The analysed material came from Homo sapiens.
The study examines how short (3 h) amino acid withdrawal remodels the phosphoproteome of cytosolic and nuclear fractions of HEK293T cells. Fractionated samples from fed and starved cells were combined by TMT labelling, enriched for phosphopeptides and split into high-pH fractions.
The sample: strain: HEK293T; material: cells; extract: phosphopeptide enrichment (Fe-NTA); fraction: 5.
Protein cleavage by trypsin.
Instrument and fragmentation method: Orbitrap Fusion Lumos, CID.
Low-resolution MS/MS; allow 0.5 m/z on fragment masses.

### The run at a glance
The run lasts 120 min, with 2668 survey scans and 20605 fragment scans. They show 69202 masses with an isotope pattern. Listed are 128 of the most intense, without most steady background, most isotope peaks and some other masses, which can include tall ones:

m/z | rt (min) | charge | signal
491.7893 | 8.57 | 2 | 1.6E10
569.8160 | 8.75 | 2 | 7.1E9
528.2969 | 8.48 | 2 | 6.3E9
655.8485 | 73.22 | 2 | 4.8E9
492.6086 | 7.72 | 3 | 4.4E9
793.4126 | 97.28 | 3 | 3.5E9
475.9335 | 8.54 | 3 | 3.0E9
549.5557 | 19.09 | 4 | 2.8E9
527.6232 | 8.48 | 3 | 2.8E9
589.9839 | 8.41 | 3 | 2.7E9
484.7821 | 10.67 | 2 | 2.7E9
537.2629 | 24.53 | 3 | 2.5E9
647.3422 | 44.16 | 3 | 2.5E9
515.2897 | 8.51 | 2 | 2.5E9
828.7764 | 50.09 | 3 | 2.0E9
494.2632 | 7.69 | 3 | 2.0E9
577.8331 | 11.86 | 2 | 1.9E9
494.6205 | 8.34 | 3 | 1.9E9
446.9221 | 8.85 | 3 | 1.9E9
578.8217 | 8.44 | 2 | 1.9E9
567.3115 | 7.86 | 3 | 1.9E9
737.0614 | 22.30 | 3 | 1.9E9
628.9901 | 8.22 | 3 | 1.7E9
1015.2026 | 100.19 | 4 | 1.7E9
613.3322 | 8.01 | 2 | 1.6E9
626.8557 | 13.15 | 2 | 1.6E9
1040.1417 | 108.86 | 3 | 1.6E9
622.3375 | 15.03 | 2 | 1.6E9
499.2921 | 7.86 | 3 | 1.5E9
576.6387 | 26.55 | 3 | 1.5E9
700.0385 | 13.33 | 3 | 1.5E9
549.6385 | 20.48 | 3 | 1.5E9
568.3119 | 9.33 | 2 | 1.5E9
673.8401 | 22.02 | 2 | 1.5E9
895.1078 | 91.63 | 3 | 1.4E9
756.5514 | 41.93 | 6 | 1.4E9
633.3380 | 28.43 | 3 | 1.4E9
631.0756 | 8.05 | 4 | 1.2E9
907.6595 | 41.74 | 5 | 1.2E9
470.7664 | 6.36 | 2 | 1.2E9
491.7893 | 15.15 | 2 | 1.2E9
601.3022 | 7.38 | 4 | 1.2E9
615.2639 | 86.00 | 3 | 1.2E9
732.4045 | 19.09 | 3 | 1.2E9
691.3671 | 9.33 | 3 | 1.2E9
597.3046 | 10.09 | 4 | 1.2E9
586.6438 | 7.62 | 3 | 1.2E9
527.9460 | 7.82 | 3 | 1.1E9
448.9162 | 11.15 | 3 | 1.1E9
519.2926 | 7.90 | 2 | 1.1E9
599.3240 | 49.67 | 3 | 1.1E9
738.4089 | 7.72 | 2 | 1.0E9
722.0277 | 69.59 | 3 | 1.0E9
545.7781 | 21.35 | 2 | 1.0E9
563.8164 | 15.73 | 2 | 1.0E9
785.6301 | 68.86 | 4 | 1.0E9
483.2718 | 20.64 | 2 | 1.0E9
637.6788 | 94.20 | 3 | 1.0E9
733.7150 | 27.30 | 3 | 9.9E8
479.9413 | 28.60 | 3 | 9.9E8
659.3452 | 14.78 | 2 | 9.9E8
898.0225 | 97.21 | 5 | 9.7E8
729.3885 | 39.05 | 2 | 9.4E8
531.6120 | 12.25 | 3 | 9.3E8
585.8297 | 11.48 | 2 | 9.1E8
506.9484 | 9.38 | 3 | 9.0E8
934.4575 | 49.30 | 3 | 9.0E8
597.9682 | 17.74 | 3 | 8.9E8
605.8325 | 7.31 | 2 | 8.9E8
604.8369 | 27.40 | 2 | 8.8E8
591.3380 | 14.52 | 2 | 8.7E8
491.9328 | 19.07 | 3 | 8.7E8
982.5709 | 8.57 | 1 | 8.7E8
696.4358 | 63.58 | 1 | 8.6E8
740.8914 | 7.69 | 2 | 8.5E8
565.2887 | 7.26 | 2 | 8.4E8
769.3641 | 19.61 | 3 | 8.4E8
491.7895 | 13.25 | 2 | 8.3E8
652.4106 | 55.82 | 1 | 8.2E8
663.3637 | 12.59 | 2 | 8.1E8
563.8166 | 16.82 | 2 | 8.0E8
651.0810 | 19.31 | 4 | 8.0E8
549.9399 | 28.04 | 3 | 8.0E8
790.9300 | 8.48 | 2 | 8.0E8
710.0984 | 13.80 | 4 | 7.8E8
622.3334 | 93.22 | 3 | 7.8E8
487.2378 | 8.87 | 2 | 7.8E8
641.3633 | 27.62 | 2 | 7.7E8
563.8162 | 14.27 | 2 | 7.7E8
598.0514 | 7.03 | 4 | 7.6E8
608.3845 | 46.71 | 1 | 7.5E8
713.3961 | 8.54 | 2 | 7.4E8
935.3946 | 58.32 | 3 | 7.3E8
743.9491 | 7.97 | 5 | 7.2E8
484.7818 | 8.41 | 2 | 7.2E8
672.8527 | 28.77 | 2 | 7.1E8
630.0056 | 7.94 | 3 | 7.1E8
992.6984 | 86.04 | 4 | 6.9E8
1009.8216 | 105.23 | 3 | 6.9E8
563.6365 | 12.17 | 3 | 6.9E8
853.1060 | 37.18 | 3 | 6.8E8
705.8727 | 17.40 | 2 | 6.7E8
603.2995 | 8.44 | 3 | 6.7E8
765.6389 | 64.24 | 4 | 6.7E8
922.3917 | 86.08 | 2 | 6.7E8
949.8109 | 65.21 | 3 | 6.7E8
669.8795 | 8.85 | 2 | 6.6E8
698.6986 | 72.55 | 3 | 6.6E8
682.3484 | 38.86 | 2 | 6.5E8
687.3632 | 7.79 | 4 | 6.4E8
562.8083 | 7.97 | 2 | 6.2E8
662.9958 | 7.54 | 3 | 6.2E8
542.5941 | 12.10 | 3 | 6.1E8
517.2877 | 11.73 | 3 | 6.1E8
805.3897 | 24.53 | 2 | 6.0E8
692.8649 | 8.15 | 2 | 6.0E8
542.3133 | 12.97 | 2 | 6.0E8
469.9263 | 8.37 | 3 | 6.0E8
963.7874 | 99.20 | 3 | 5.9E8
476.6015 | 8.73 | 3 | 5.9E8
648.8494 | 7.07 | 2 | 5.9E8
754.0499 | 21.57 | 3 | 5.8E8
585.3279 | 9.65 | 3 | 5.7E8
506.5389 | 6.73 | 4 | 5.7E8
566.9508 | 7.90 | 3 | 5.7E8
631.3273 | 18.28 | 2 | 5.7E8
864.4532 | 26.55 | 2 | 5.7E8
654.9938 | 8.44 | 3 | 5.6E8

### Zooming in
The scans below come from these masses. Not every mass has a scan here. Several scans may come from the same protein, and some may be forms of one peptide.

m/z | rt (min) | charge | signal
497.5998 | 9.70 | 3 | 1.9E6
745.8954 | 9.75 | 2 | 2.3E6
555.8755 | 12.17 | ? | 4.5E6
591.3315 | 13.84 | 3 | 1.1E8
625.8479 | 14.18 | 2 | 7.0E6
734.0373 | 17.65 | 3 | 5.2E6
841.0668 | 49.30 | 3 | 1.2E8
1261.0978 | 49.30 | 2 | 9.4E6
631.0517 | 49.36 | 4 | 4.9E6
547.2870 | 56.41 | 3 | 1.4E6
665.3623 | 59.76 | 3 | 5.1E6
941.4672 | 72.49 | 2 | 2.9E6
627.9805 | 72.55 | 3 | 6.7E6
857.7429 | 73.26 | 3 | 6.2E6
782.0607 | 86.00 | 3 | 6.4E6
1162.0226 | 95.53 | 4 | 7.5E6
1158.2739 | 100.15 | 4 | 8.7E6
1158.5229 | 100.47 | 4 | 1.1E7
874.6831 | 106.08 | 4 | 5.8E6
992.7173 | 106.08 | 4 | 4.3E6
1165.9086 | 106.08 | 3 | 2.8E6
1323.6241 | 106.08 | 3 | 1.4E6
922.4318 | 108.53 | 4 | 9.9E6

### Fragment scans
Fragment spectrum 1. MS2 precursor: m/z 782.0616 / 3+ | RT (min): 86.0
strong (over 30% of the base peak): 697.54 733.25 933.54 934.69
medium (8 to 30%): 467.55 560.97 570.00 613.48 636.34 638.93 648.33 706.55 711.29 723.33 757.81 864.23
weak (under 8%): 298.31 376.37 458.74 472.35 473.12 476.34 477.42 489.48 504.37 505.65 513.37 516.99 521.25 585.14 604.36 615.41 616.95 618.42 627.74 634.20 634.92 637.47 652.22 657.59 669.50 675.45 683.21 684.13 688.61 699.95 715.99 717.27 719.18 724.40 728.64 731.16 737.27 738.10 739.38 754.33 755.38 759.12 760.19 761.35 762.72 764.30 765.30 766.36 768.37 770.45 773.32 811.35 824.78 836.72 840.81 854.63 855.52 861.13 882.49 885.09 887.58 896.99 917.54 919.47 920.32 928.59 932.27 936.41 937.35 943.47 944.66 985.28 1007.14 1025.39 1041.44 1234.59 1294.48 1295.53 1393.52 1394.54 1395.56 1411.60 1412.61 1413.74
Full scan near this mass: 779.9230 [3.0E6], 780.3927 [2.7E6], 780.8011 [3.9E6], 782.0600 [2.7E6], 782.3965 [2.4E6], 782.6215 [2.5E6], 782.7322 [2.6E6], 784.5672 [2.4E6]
Plausible peptides:
#1 [TMT6plex]-APS[Phospho]EEDSLSSVPISPYK[TMT6plex]: 0.65
#2 [TMT6plex]-APSEEDS[Phospho]LSSVPISPYK[TMT6plex]: 0.15
#3 [TMT6plex]-APSEEDSLS[Phospho]SVPISPYK[TMT6plex]: 0.15
The fragments leave the site open.
Protein: Small ribosomal subunit protein mS40 (MRPS18B, Q9Y676)
Fragment ions (best match):
m/z 376.37: y1
m/z 467.55: y6^2
m/z 570.00: b8^2
m/z 613.48: b9^2
m/z 636.34: y3
m/z 637.47: y3 M+1
m/z 697.54: b11-H2O^2
m/z 706.55: b11^2
m/z 723.33: y4
m/z 811.35: b13^2
m/z 933.54: y6
m/z 934.69: y6 M+1
m/z 1025.39: b7
m/z 1294.48: b10-H2O
m/z 1295.53: b10-H2O M+1
m/z 1411.60: b11
m/z 1412.61: b11 M+1

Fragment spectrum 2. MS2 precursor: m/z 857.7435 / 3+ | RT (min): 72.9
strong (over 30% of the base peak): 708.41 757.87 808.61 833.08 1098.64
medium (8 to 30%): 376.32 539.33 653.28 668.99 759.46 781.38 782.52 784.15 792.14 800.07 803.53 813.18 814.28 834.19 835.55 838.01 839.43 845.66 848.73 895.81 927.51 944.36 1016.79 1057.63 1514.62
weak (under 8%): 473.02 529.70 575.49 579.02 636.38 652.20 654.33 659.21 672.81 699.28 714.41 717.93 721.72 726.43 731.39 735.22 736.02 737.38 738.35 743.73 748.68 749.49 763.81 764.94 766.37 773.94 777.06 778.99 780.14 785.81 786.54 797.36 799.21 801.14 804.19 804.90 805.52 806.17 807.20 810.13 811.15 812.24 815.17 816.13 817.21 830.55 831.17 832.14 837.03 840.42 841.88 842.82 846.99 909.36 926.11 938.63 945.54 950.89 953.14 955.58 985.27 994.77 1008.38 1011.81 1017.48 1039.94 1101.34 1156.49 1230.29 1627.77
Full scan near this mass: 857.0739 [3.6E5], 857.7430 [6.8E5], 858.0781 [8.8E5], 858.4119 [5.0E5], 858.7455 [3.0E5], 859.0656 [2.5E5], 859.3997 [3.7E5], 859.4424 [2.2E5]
Plausible peptides:
#1 [TMT6plex]-GQGT[Phospho]FDGEENAVLYQNYK[TMT6plex]: 0.99
Protein: Rho guanine nucleotide exchange factor 26 (ARHGEF26, Q96DR7)
Fragment ions:
m/z 376.32: y1
m/z 539.33: y2
m/z 653.28: y3 or b4
m/z 708.41: b11^2
m/z 757.87: b12^2
m/z 781.38: y4
m/z 782.52: y4 M+1
m/z 814.28: b13^2
m/z 846.99: b14-H3PO4^2
m/z 895.81: b14^2
m/z 927.51: y5-NH3
m/z 944.36: y5
m/z 945.54: y5 M+1
m/z 1016.79: b16^2
m/z 1057.63: y6
m/z 1098.64: b17^2
m/z 1101.34: b8
m/z 1156.49: y7
m/z 1514.62: b12
m/z 1627.77: b13

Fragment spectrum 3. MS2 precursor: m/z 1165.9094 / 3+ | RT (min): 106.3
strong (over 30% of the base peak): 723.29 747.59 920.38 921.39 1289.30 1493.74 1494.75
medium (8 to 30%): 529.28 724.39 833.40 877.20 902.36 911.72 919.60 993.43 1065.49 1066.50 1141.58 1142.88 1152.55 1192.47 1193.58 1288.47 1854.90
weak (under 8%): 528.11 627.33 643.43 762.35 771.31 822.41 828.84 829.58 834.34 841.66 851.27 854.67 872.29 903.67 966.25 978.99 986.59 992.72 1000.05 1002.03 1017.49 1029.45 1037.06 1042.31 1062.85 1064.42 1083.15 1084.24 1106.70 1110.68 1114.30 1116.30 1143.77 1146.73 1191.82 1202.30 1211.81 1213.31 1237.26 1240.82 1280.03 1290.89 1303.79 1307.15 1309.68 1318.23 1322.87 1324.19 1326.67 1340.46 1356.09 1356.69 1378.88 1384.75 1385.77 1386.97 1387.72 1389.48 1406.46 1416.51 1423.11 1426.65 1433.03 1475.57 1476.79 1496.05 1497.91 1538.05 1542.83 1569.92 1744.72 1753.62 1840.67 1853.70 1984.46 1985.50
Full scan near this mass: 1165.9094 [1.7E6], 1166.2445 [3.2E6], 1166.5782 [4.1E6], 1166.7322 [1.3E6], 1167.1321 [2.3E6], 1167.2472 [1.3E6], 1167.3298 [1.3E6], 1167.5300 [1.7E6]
Plausible peptides:
#1 [TMT6plex]-S[Phospho]ETPPVPPPPPYLASYPGFPEN[Deamidated]GAPGPPISR: 0.85
Protein: Protein PRRC2A (PRRC2A, P48634)
Fragment ions:
m/z 529.28: b3-H3PO4
m/z 627.33: b3
m/z 723.29: y7
m/z 747.59: y15^2
m/z 822.41: b6-H3PO4
m/z 828.84: y16^2
m/z 833.40: y9-H2O
m/z 834.34: y9-H2O M+1
m/z 877.20: b14^2
m/z 902.36: b6-H2O
m/z 911.72: b15-H2O^2
m/z 919.60: b7-H3PO4
m/z 920.38: b6 or b15^2
m/z 993.43: b16-H2O^2 or b16-NH3^2
m/z 1017.49: b7
m/z 1142.88: y22^2
m/z 1152.55: b19^2 or b20-H3PO4^2
m/z 1192.47: y12
m/z 1288.47: y25^2
m/z 1493.74: y15
m/z 1494.75: y15 M+1

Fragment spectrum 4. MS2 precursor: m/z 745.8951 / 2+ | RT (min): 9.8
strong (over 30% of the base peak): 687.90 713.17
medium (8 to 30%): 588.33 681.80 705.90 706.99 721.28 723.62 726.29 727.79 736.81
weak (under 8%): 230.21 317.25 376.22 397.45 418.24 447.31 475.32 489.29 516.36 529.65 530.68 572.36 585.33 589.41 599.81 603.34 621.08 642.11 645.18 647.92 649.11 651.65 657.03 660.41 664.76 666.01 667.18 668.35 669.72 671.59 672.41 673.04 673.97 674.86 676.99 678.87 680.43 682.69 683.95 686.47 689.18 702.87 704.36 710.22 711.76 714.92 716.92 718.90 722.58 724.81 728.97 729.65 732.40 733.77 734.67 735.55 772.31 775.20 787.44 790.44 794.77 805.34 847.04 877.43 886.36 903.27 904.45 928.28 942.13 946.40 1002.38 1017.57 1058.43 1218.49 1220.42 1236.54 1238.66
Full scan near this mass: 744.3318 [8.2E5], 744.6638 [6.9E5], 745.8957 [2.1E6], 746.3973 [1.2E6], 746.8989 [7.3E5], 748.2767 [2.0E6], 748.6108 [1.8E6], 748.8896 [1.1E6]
Plausible peptides:
#1 [TMT6plex]-STAVTTSS[Phospho]AK[TMT6plex]: 0.90
#2 [TMT6plex]-STAVTTS[Phospho]SAK[TMT6plex]: 0.05
The fragments leave the site open.
Protein: RNA-binding protein Raly (RALY, Q9UKM9)
Fragment ions (best match):
m/z 376.22: y1
m/z 447.31: y2
m/z 489.29: b3
m/z 516.36: y3-H3PO4
m/z 588.33: b4
m/z 589.41: b4 M+1
m/z 603.34: y4-H3PO4
m/z 704.36: y5-H3PO4
m/z 736.81: p-H2O^2
m/z 790.44: b6
m/z 805.34: y6-H3PO4
m/z 903.27: y6
m/z 946.40: b8-H3PO4
m/z 1017.57: b9-H3PO4

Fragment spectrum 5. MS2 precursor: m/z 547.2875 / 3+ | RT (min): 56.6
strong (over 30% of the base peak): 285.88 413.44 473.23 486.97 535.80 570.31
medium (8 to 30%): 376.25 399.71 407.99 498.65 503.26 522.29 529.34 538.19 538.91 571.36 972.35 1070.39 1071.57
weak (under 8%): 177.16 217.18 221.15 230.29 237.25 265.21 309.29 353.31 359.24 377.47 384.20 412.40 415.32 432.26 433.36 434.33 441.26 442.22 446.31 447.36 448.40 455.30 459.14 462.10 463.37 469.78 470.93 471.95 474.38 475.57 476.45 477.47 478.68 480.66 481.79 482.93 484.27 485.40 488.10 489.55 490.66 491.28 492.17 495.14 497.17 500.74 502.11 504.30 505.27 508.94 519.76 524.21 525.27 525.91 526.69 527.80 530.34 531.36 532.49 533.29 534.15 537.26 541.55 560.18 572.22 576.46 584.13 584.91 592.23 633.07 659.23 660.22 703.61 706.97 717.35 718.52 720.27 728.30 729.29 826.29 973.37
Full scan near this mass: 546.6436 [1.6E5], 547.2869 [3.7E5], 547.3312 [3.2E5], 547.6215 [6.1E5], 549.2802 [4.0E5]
Plausible peptides:
#1 [TMT6plex]-DSAGVS[Phospho]PFPPK[TMT6plex]: 0.99
Protein: Protein PRRC2A (PRRC2A, P48634)
Fragment ions:
m/z 285.88: y3^2
m/z 376.25: y1
m/z 407.99: y5^2
m/z 413.44: b6^2 or b7-H3PO4^2
m/z 473.23: y2
m/z 474.38: y2 M+1
m/z 486.97: b8-H3PO4^2
m/z 491.28: y6^2
m/z 503.26: b3
m/z 504.30: b3 M+1
m/z 535.80: b8^2
m/z 570.31: y3
m/z 571.36: y3 M+1
m/z 659.23: b5
m/z 660.22: b5 M+1
m/z 717.35: y4
m/z 718.52: y4 M+1
m/z 728.30: b6-H3PO4
m/z 729.29: b6-H3PO4 M+1
m/z 826.29: b6
m/z 972.35: b8-H3PO4
m/z 973.37: b8-H3PO4 M+1
m/z 1070.39: b8
m/z 1071.57: b8 M+1

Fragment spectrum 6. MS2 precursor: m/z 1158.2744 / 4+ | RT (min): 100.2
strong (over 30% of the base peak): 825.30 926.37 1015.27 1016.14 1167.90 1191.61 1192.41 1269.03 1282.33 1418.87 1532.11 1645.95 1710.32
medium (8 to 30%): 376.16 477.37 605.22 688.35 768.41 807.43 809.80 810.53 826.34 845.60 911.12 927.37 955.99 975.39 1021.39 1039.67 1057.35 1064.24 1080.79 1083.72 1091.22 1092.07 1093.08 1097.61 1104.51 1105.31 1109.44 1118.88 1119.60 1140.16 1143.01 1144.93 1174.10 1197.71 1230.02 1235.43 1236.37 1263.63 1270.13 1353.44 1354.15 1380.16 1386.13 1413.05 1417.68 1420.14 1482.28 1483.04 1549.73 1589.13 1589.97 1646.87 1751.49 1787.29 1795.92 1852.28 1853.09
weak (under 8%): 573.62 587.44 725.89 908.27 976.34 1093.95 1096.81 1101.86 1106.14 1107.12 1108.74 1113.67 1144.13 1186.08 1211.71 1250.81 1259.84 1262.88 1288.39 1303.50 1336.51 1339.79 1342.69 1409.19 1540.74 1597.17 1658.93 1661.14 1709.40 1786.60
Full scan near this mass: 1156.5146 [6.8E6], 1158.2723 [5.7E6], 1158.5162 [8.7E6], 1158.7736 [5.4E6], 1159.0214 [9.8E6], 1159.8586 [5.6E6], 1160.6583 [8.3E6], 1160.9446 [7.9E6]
Plausible peptides:
#1 [TMT6plex]-K[TMT6plex]GELMENDQDAMEYS[Phospho]S[Phospho]EEEEVDLQTALTGYQTK[TMT6plex] selected as M+1: 0.70
#2 [TMT6plex]-K[TMT6plex]GELMENDQDAMEY[Phospho]SS[Phospho]EEEEVDLQTALTGYQTK[TMT6plex] selected as M+1: 0.15
#3 [TMT6plex]-K[TMT6plex]GELMENDQDAMEY[Phospho]S[Phospho]SEEEEVDLQTALTGYQTK[TMT6plex] selected as M+1: 0.10
The fragments leave the site open.
Protein: Probable ATP-dependent RNA helicase DDX46 (DDX46, Q7L014)
Fragment ions (best match):
m/z 376.16: y1
m/z 477.37: y2
m/z 587.44: b1
m/z 605.22: y3
m/z 688.35: b8^2
m/z 768.41: y4
m/z 807.43: y5-H2O
m/z 809.80: b10^2
m/z 825.30: y5
m/z 826.34: y5 M+1
m/z 845.60: b11^2
m/z 911.12: b12^2
m/z 926.37: y6
m/z 927.37: y6 M+1
m/z 975.39: b13^2
m/z 1039.67: y7
m/z 1057.35: b14^2
m/z 1092.07: y17^2
m/z 1211.71: y9
m/z 1288.39: b17^2
m/z 1339.79: y10
m/z 1353.44: b18^2
m/z 1417.68: b19^2
m/z 1482.28: b20^2
m/z 1532.11: b21^2
m/z 1549.73: y12-H2O
m/z 1589.13: b22^2
m/z 1597.17: b23-H3PO4^2
m/z 1645.95: b23^2
m/z 1661.14: b24-H3PO4^2
m/z 1795.92: y14 or b26^2
m/z 1852.28: b27^2

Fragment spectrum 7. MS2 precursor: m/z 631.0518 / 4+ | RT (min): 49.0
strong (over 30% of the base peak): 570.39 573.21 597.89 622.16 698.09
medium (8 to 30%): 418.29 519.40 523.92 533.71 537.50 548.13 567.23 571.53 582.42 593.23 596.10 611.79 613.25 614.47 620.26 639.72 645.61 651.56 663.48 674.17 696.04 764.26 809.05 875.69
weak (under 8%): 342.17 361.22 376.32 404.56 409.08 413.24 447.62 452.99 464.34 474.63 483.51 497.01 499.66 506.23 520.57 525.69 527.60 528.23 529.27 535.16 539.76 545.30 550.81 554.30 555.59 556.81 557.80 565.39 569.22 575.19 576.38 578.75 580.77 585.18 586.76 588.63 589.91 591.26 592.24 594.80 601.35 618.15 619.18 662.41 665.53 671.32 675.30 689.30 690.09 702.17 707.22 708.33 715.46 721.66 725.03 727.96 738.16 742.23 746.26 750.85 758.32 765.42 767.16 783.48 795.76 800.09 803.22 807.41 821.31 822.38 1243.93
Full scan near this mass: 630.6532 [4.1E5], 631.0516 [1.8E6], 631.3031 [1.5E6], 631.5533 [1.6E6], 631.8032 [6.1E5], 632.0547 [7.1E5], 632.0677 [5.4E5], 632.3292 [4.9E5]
Plausible peptides:
#1 [TMT6plex]-TPAAPAS[Phospho]PAAVPSEGSGGSTTGWR: 0.98
Protein: Major centromere autoantigen B (CENPB, P07199)
Fragment ions:
m/z 361.22: y2
m/z 418.29: y3
m/z 519.40: y4
m/z 520.57: y4 M+1
m/z 537.50: b9^2
m/z 548.13: y11^2
m/z 570.39: b4
m/z 571.53: b4 M+1
m/z 582.42: y12-H2O^2
m/z 620.26: y5
m/z 622.16: b12-H3PO4^2
m/z 639.72: y13^2
m/z 764.26: y7
m/z 765.42: y7 M+1
m/z 809.05: y17^2

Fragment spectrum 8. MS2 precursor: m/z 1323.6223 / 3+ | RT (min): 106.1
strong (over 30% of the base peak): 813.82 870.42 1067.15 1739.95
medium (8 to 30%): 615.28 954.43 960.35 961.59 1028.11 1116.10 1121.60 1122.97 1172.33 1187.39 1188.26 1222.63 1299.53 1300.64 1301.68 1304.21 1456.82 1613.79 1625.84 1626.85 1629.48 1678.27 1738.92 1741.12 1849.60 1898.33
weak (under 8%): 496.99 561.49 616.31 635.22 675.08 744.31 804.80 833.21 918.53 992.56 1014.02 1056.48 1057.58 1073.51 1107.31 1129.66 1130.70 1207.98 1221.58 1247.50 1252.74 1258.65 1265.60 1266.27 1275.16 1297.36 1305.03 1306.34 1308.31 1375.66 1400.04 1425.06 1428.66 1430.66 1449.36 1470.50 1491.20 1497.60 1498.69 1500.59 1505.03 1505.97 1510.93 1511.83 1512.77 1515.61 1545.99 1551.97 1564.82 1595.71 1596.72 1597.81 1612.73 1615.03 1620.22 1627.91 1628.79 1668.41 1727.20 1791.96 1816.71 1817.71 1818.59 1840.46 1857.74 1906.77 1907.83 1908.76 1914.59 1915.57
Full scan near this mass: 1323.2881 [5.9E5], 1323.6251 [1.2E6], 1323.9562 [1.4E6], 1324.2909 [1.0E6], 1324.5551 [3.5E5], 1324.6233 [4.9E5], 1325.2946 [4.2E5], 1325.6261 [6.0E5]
Plausible peptides:
#1 [TMT6plex]-LK[TMT6plex]YEEPEYDIPAFGFDS[Phospho]EPELSEEPVEDR selected as M+1: 0.99
Protein: SH3 and PX domain-containing protein 2A (SH3PXD2A, Q5TCZ1)
Fragment ions:
m/z 615.28: y5
m/z 616.31: y5 M+1
m/z 744.31: y6
m/z 813.82: b9^2
m/z 870.42: b10^2
m/z 918.53: b11^2
m/z 954.43: b12^2
m/z 960.35: y8
m/z 992.56: b4
m/z 1067.15: y18^2
m/z 1073.51: y9
m/z 1121.60: b5
m/z 1122.97: y20-H3PO4^2
m/z 1129.66: b15^2
m/z 1172.33: y20^2
m/z 1187.39: b16^2
m/z 1221.58: b17-H3PO4^2
m/z 1299.53: y11
m/z 1428.66: y12
m/z 1497.60: y13-H3PO4
m/z 1510.93: b8
m/z 1511.83: b8 M+1
m/z 1595.71: y13
m/z 1596.72: y13 M+1
m/z 1625.84: b9
m/z 1626.85: b9 M+1
m/z 1738.92: b10
m/z 1816.71: y16-H3PO4
m/z 1817.71: y16-H3PO4 M+1
m/z 1857.74: y15

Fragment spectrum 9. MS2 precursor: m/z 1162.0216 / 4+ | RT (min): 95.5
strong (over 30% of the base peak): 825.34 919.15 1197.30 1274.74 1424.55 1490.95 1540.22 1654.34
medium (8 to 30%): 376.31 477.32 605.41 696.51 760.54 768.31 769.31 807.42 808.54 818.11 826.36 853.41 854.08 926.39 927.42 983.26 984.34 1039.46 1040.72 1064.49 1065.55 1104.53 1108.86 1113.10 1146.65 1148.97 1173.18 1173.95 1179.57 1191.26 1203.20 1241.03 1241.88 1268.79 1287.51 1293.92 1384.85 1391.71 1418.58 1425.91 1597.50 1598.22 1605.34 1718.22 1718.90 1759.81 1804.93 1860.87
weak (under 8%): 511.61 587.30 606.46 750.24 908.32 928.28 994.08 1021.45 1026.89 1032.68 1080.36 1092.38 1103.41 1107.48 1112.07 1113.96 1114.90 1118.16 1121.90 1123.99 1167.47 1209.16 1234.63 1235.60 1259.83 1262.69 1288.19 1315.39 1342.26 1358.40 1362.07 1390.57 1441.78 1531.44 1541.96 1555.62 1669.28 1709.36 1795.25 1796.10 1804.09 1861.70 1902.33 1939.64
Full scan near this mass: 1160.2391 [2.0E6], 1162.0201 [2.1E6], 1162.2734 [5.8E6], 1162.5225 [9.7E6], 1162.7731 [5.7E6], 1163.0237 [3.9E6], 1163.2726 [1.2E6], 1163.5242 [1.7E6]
Plausible peptides:
#1 [TMT6plex]-K[TMT6plex]GELM[Oxidation]ENDQDAMEYS[Phospho]S[Phospho]EEEEVDLQTALTGYQTK[TMT6plex]: 0.55
#2 [TMT6plex]-K[TMT6plex]GELM[Oxidation]ENDQDAMEY[Phospho]SS[Phospho]EEEEVDLQTALTGYQTK[TMT6plex]: 0.15
#3 [TMT6plex]-K[TMT6plex]GELM[Oxidation]ENDQDAMEY[Phospho]S[Phospho]SEEEEVDLQTALTGYQTK[TMT6plex]: 0.10
#4 [TMT6plex]-K[TMT6plex]GELM[Oxidation]ENDQDAMEYSS[Phospho]EEEEVDLQT[Phospho]ALTGYQTK[TMT6plex]: 0.10
The fragments leave the site open.
Protein: Probable ATP-dependent RNA helicase DDX46 (DDX46, Q7L014)
Fragment ions (best match):
m/z 376.31: y1
m/z 477.32: y2
m/z 605.41: y3
m/z 696.51: b8^2
m/z 750.24: y4-H2O
m/z 760.54: b9^2
m/z 768.31: y4
m/z 769.31: y4 M+1
m/z 807.42: y5-H2O
m/z 818.11: b10^2
m/z 825.34: y5
m/z 826.36: y5 M+1
m/z 853.41: b11^2
m/z 908.32: y6-H2O
m/z 919.15: b12^2
m/z 926.39: y6
m/z 927.42: y6 M+1
m/z 983.26: b13^2
m/z 1021.45: y7-H2O
m/z 1039.46: y7
m/z 1287.51: b17-H2O^2
m/z 1391.71: b8
m/z 1425.91: b19^2
m/z 1490.95: b21-H3PO4^2
m/z 1597.50: b22^2

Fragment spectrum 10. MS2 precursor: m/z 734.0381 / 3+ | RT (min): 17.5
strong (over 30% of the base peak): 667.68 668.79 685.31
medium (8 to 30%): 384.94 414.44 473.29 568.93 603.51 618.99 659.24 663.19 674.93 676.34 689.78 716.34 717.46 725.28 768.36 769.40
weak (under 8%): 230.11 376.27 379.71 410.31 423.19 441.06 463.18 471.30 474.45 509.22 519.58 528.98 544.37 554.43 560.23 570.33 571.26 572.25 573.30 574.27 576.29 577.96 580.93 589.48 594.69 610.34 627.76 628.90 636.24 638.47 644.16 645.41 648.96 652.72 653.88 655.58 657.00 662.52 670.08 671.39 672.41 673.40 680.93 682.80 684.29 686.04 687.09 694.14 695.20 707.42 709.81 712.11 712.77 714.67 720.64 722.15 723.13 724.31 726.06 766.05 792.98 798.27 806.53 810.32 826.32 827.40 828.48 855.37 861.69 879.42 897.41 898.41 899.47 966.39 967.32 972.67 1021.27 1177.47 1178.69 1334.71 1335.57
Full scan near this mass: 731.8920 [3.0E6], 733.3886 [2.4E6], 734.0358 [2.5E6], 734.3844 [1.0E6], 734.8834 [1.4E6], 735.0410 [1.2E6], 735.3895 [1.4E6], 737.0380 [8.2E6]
Plausible peptides:
#1 [TMT6plex]-K[TMT6plex]GNS[Phospho]PNS[Phospho]EPPTPK[TMT6plex]: 0.99
Protein: Protein PRRC2A (PRRC2A, P48634)
Fragment ions:
m/z 376.27: y1
m/z 384.94: y5^2
m/z 414.44: b4-H3PO4^2
m/z 473.29: y2
m/z 474.45: y2 M+1
m/z 568.93: b6^2
m/z 589.48: y9-H3PO4^2
m/z 603.51: b7-H3PO4^2
m/z 638.47: y9^2
m/z 667.68: b8-H3PO4^2
m/z 671.39: y4
m/z 672.41: y4 M+1
m/z 716.34: b9-H3PO4^2
m/z 768.36: y5
m/z 769.40: y5 M+1
m/z 827.40: b4-H3PO4
m/z 828.48: b4-H3PO4 M+1

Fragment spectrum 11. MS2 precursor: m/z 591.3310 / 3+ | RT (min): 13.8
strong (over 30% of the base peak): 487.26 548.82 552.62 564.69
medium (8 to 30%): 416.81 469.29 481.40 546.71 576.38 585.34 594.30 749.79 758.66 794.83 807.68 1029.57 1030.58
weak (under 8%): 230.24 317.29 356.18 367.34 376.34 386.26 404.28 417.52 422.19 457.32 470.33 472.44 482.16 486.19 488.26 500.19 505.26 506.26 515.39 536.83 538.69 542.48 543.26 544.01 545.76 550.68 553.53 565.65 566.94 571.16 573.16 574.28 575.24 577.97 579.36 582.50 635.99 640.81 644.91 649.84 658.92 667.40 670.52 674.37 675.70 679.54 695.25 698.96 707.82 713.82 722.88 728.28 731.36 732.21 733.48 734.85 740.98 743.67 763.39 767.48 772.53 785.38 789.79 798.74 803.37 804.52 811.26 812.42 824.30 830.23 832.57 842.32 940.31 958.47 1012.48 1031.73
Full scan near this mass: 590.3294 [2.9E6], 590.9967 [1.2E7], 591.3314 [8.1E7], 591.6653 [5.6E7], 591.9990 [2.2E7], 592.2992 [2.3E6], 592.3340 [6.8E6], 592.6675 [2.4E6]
Plausible peptides:
#1 [TMT6plex]-SST[Phospho]PEEVK[TMT6plex]K[TMT6plex]: 0.80
#2 [TMT6plex]-SS[Phospho]TPEEVK[TMT6plex]K[TMT6plex]: 0.15
The fragments leave the site open.
Protein: Cofilin-1 (CFL1, P23528)
Fragment ions (best match):
m/z 317.29: b1
m/z 416.81: y3^2
m/z 481.40: y4^2
m/z 487.26: b3-H3PO4
m/z 488.26: b3-H3PO4 M+1
m/z 594.30: y6^2
m/z 635.99: y7-H3PO4^2
m/z 649.84: b8-H3PO4^2
m/z 679.54: y8-H3PO4^2
m/z 698.96: b8^2
m/z 733.48: y2
m/z 811.26: b5

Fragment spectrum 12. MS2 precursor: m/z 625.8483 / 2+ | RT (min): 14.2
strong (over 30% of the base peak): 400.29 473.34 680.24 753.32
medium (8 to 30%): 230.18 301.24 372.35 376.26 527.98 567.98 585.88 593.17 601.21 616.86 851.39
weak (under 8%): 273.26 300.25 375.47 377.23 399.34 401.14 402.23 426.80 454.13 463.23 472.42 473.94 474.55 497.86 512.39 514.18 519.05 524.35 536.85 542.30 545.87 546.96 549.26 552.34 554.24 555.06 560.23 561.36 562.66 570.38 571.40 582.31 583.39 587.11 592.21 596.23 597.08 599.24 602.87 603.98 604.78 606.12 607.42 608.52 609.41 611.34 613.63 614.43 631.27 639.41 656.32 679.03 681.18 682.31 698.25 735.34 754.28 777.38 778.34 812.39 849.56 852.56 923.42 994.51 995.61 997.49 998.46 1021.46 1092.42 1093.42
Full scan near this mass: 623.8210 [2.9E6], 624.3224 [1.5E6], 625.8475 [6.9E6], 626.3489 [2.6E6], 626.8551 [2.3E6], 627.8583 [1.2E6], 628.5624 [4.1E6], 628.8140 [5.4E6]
Plausible peptides:
#1 [TMT6plex]-AVPGGS[Phospho]PK[TMT6plex]: 0.99
Protein: Rho guanine nucleotide exchange factor 26 (ARHGEF26, Q96DR7)
Fragment ions:
m/z 273.26: a1
m/z 301.24: b1
m/z 372.35: a2
m/z 376.26: y1
m/z 400.29: b2
m/z 401.14: b2 M+1
m/z 473.34: y2
m/z 542.30: y3-H3PO4
m/z 554.24: b4
m/z 555.06: b4 M+1
m/z 583.39: a5
m/z 599.24: y4-H3PO4
m/z 611.34: b5
m/z 616.86: p-H2O^2
m/z 656.32: y5-H3PO4
m/z 680.24: b6-H3PO4 or y4-NH3
m/z 753.32: y6-H3PO4
m/z 777.38: b7-H3PO4
m/z 778.34: b6
m/z 851.39: y6

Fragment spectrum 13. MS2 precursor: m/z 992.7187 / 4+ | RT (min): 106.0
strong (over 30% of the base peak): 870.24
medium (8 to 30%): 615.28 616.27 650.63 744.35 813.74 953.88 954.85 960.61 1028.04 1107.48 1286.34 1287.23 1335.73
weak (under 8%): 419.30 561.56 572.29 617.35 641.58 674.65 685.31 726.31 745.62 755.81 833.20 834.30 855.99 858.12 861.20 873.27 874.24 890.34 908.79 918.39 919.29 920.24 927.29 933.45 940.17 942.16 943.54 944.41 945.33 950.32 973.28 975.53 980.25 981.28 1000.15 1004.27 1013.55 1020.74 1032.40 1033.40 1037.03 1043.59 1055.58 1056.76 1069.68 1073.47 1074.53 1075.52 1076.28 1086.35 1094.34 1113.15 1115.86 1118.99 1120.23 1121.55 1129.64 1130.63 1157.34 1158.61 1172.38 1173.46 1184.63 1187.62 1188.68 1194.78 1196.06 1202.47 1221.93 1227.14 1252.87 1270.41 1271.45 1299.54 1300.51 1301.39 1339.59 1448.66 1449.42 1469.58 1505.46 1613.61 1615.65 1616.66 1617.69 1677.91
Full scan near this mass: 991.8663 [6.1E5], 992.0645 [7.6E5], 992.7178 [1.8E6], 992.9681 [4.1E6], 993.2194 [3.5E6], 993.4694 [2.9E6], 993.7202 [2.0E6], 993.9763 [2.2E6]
Plausible peptides:
#1 [TMT6plex]-LK[TMT6plex]YEEPEYDIPAFGFDS[Phospho]EPELSEEPVEDR: 0.98
Protein: SH3 and PX domain-containing protein 2A (SH3PXD2A, Q5TCZ1)
Fragment ions:
m/z 419.30: y3
m/z 561.56: b5^2
m/z 615.28: y5
m/z 616.27: y5 M+1
m/z 650.63: y11^2
m/z 674.65: b7^2
m/z 744.35: y6
m/z 755.81: b8^2
m/z 813.74: b9^2
m/z 870.24: b10^2
m/z 873.27: y7
m/z 874.24: y7 M+1
m/z 918.39: b11^2
m/z 953.88: b12^2
m/z 960.61: y8
m/z 1028.04: b13^2
m/z 1055.58: y9-H2O
m/z 1073.47: y9
m/z 1074.53: y9 M+1
m/z 1129.64: b15^2
m/z 1286.34: b18-H3PO4^2
m/z 1299.54: y11

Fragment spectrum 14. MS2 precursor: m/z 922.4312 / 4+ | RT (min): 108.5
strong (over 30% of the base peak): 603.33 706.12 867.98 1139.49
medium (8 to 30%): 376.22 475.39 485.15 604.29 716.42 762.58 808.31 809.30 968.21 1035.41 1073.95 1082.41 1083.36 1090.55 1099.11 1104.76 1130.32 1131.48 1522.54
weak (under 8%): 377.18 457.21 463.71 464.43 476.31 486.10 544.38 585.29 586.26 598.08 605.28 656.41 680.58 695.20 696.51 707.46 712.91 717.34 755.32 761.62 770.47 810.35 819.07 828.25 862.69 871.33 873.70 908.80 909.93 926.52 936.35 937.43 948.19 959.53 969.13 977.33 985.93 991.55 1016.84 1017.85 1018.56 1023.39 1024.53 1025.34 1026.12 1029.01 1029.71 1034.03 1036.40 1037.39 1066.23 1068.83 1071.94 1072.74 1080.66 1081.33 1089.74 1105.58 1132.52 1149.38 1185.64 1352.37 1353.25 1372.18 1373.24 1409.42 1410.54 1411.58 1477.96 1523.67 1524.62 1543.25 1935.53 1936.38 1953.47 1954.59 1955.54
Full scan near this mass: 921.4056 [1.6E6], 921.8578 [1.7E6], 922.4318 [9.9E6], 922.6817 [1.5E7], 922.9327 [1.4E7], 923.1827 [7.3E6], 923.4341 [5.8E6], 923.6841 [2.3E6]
Plausible peptides:
#1 [TMT6plex]-NISS[Phospho]DDS[Phospho]EDGLDDSNPLLPQSGDPLIQVK[TMT6plex]: 0.55
#2 [TMT6plex]-NIS[Phospho]S[Phospho]DDSEDGLDDSNPLLPQSGDPLIQVK[TMT6plex]: 0.25
#3 [TMT6plex]-NIS[Phospho]SDDS[Phospho]EDGLDDSNPLLPQSGDPLIQVK[TMT6plex]: 0.20
The fragments leave the site open.
Protein: Chromatin-remodeling ATPase INO80 (INO80, Q9ULG1)
Fragment ions (best match):
m/z 376.22: y1
m/z 377.18: y1 M+1
m/z 475.39: y2
m/z 476.31: y2 M+1
m/z 544.38: b3
m/z 603.33: y3
m/z 604.29: y3 M+1
m/z 706.12: y11^2
m/z 716.42: y4
m/z 717.34: y4 M+1
m/z 762.58: y12^2
m/z 808.31: b5-H2O
m/z 867.98: y14^2
m/z 871.33: b14-H3PO4^2
m/z 926.52: y6
m/z 968.21: y16^2
m/z 1080.66: y8-H2O
m/z 1082.41: b17^2
m/z 1185.64: y9
m/z 1352.37: b9
m/z 1409.42: b10
m/z 1522.54: b11
m/z 1523.67: b11 M+1

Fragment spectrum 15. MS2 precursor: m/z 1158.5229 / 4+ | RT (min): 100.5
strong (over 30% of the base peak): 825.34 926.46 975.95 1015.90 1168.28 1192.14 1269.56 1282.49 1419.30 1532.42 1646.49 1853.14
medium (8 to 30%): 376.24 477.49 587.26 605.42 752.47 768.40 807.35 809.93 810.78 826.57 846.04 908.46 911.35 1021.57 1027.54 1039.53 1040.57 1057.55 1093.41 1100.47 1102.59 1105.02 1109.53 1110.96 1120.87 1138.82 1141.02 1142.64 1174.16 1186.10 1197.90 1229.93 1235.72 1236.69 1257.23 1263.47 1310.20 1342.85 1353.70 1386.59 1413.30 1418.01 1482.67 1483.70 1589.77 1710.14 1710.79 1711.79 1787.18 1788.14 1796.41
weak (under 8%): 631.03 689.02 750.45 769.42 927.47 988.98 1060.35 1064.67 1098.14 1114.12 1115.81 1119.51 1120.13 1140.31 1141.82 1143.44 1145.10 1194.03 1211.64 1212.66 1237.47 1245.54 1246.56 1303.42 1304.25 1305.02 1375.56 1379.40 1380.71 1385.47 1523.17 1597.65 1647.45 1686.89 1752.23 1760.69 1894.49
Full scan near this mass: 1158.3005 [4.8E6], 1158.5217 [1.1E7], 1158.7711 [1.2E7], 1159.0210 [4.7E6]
Plausible peptides:
#1 [TMT6plex]-K[TMT6plex]GELMEN[Deamidated]DQDAMEY[Phospho]S[Phospho]SEEEEVDLQTALTGYQTK[TMT6plex] selected as M+1: 0.75
#2 [TMT6plex]-K[TMT6plex]GELMENDQ[Deamidated]DAMEY[Phospho]S[Phospho]SEEEEVDLQTALTGYQTK[TMT6plex] selected as M+1: 0.15
Protein: Probable ATP-dependent RNA helicase DDX46 (DDX46, Q7L014)
Fragment ions (best match):
m/z 376.24: y1
m/z 477.49: y2
m/z 587.26: b1 or y3-H2O
m/z 605.42: y3
m/z 689.02: b8^2
m/z 750.45: y4-H2O
m/z 768.40: y4
m/z 769.42: y4 M+1
m/z 807.35: y5-H2O
m/z 825.34: y5
m/z 846.04: b11^2
m/z 908.46: y6-H2O
m/z 911.35: b12^2
m/z 926.46: y6
m/z 927.47: y6 M+1
m/z 975.95: b13^2
m/z 1021.57: y7-H2O
m/z 1027.54: y16^2
m/z 1039.53: y7
m/z 1040.57: y7 M+1
m/z 1211.64: y9
m/z 1212.66: y9 M+1
m/z 1353.70: b18^2
m/z 1418.01: b19^2
m/z 1482.67: b20^2
m/z 1523.17: b21-H2O^2
m/z 1532.42: b21^2
m/z 1589.77: b22^2
m/z 1597.65: b23-H3PO4^2
m/z 1646.49: b23^2
m/z 1710.14: b24^2
m/z 1760.69: b25^2
m/z 1787.18: b26-H2O^2
m/z 1796.41: b26^2
m/z 1853.14: b27^2
m/z 1894.49: b28-H2O^2

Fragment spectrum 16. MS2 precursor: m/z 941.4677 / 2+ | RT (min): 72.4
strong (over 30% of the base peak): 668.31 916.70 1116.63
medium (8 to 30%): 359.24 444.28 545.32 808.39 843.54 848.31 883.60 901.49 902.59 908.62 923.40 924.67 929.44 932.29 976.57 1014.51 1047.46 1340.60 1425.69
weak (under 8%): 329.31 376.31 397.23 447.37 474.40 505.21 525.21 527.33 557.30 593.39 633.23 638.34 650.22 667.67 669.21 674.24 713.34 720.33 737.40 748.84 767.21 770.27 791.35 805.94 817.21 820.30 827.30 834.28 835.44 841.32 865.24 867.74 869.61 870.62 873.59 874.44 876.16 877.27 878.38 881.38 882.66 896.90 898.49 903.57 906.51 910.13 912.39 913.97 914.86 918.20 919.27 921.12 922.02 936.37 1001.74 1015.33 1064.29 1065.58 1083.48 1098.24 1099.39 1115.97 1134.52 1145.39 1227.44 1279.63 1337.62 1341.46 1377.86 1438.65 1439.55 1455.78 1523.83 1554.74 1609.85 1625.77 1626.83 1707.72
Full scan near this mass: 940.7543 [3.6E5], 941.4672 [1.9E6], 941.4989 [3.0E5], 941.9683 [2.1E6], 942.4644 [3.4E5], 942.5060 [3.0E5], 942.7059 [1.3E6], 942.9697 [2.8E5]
Plausible peptides:
#1 [TMT6plex]-VDLYQQAS[Phospho]PPDALR: 0.99
Protein: Protein PRRC2A (PRRC2A, P48634)
Fragment ions:
m/z 329.31: b1
m/z 359.24: y3
m/z 444.28: b2
m/z 474.40: y4
m/z 557.30: b3
m/z 650.22: y6-H2O
m/z 668.31: y6
m/z 669.21: y6 M+1
m/z 720.33: b4
m/z 737.40: y7-H3PO4
m/z 808.39: y8-H3PO4
m/z 817.21: y7-H2O
m/z 835.44: y7
m/z 848.31: b5
m/z 932.29: p-H2O^2
m/z 936.37: y9-H3PO4
m/z 976.57: b6
m/z 1047.46: b7
m/z 1116.63: b8-H3PO4
m/z 1145.39: y10-NH3
m/z 1227.44: y11-H3PO4
m/z 1340.60: y12-H3PO4
m/z 1341.46: y12-H3PO4 M+1
m/z 1425.69: b11-H3PO4
m/z 1438.65: y12
m/z 1439.55: y12 M+1
m/z 1455.78: y13-H3PO4
m/z 1523.83: b11
m/z 1609.85: b13-H3PO4
m/z 1707.72: b13

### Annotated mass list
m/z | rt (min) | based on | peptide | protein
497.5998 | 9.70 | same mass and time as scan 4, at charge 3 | [TMT6plex]-STAVTTSS[Phospho]AK[TMT6plex] (site uncertain) | RALY
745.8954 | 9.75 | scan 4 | [TMT6plex]-STAVTTSS[Phospho]AK[TMT6plex] (site uncertain) | RALY
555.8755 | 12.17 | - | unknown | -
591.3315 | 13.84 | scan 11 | [TMT6plex]-SST[Phospho]PEEVK[TMT6plex]K[TMT6plex] (site uncertain) | CFL1
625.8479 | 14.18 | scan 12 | [TMT6plex]-AVPGGS[Phospho]PK[TMT6plex] | ARHGEF26
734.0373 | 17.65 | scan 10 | [TMT6plex]-K[TMT6plex]GNS[Phospho]PNS[Phospho]EPPTPK[TMT6plex] | PRRC2A
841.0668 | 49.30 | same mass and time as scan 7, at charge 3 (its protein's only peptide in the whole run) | [TMT6plex]-TPAAPAS[Phospho]PAAVPSEGSGGSTTGWR | CENPB (rests on one peptide)
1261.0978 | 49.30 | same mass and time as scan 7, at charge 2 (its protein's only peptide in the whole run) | [TMT6plex]-TPAAPAS[Phospho]PAAVPSEGSGGSTTGWR | CENPB (rests on one peptide)
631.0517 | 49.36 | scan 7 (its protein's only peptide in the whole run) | [TMT6plex]-TPAAPAS[Phospho]PAAVPSEGSGGSTTGWR | CENPB (rests on one peptide)
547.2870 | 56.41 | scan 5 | [TMT6plex]-DSAGVS[Phospho]PFPPK[TMT6plex] | PRRC2A
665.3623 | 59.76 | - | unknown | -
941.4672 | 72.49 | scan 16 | [TMT6plex]-VDLYQQAS[Phospho]PPDALR | PRRC2A
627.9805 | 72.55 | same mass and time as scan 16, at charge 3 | [TMT6plex]-VDLYQQAS[Phospho]PPDALR | PRRC2A
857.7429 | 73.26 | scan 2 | [TMT6plex]-GQGT[Phospho]FDGEENAVLYQNYK[TMT6plex] | ARHGEF26
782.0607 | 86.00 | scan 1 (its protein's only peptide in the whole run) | [TMT6plex]-APS[Phospho]EEDSLSSVPISPYK[TMT6plex] (site uncertain) | MRPS18B (rests on one peptide)
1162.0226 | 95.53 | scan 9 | [TMT6plex]-K[TMT6plex]GELM[Oxidation]ENDQDAMEYS[Phospho]S[Phospho]EEEEVDLQTALTGYQTK[TMT6plex] (site uncertain) | DDX46
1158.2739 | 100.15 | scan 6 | [TMT6plex]-K[TMT6plex]GELMENDQDAMEYS[Phospho]S[Phospho]EEEEVDLQTALTGYQTK[TMT6plex] selected as M+1 (site uncertain) | DDX46
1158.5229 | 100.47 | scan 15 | [TMT6plex]-K[TMT6plex]GELMEN[Deamidated]DQDAMEY[Phospho]S[Phospho]SEEEEVDLQTALTGYQTK[TMT6plex] selected as M+1 (uncertain) | DDX46
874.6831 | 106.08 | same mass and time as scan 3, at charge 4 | [TMT6plex]-S[Phospho]ETPPVPPPPPYLASYPGFPEN[Deamidated]GAPGPPISR | PRRC2A
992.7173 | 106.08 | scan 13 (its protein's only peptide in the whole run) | [TMT6plex]-LK[TMT6plex]YEEPEYDIPAFGFDS[Phospho]EPELSEEPVEDR | SH3PXD2A (rests on one peptide)
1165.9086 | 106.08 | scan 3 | [TMT6plex]-S[Phospho]ETPPVPPPPPYLASYPGFPEN[Deamidated]GAPGPPISR | PRRC2A
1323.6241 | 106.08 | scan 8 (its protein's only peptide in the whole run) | [TMT6plex]-LK[TMT6plex]YEEPEYDIPAFGFDS[Phospho]EPELSEEPVEDR selected as M+1 | SH3PXD2A (rests on one peptide)
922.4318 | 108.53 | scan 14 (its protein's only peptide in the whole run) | [TMT6plex]-NISS[Phospho]DDS[Phospho]EDGLDDSNPLLPQSGDPLIQVK[TMT6plex] (site uncertain) | INO80 (rests on one peptide)

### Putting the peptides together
- Scans 2 and 12: 2 peptides of Rho guanine nucleotide exchange factor 26 (ARHGEF26, Q96DR7). These scans cover residues 119-126 and 367-384 of its 871 residues.
- Scans 3, 5, 10 and 16: 4 peptides of Protein PRRC2A (PRRC2A, P48634). These scans cover residues 377-389, 823-853, 1549-1559 and 2106-2119 of its 2157 residues.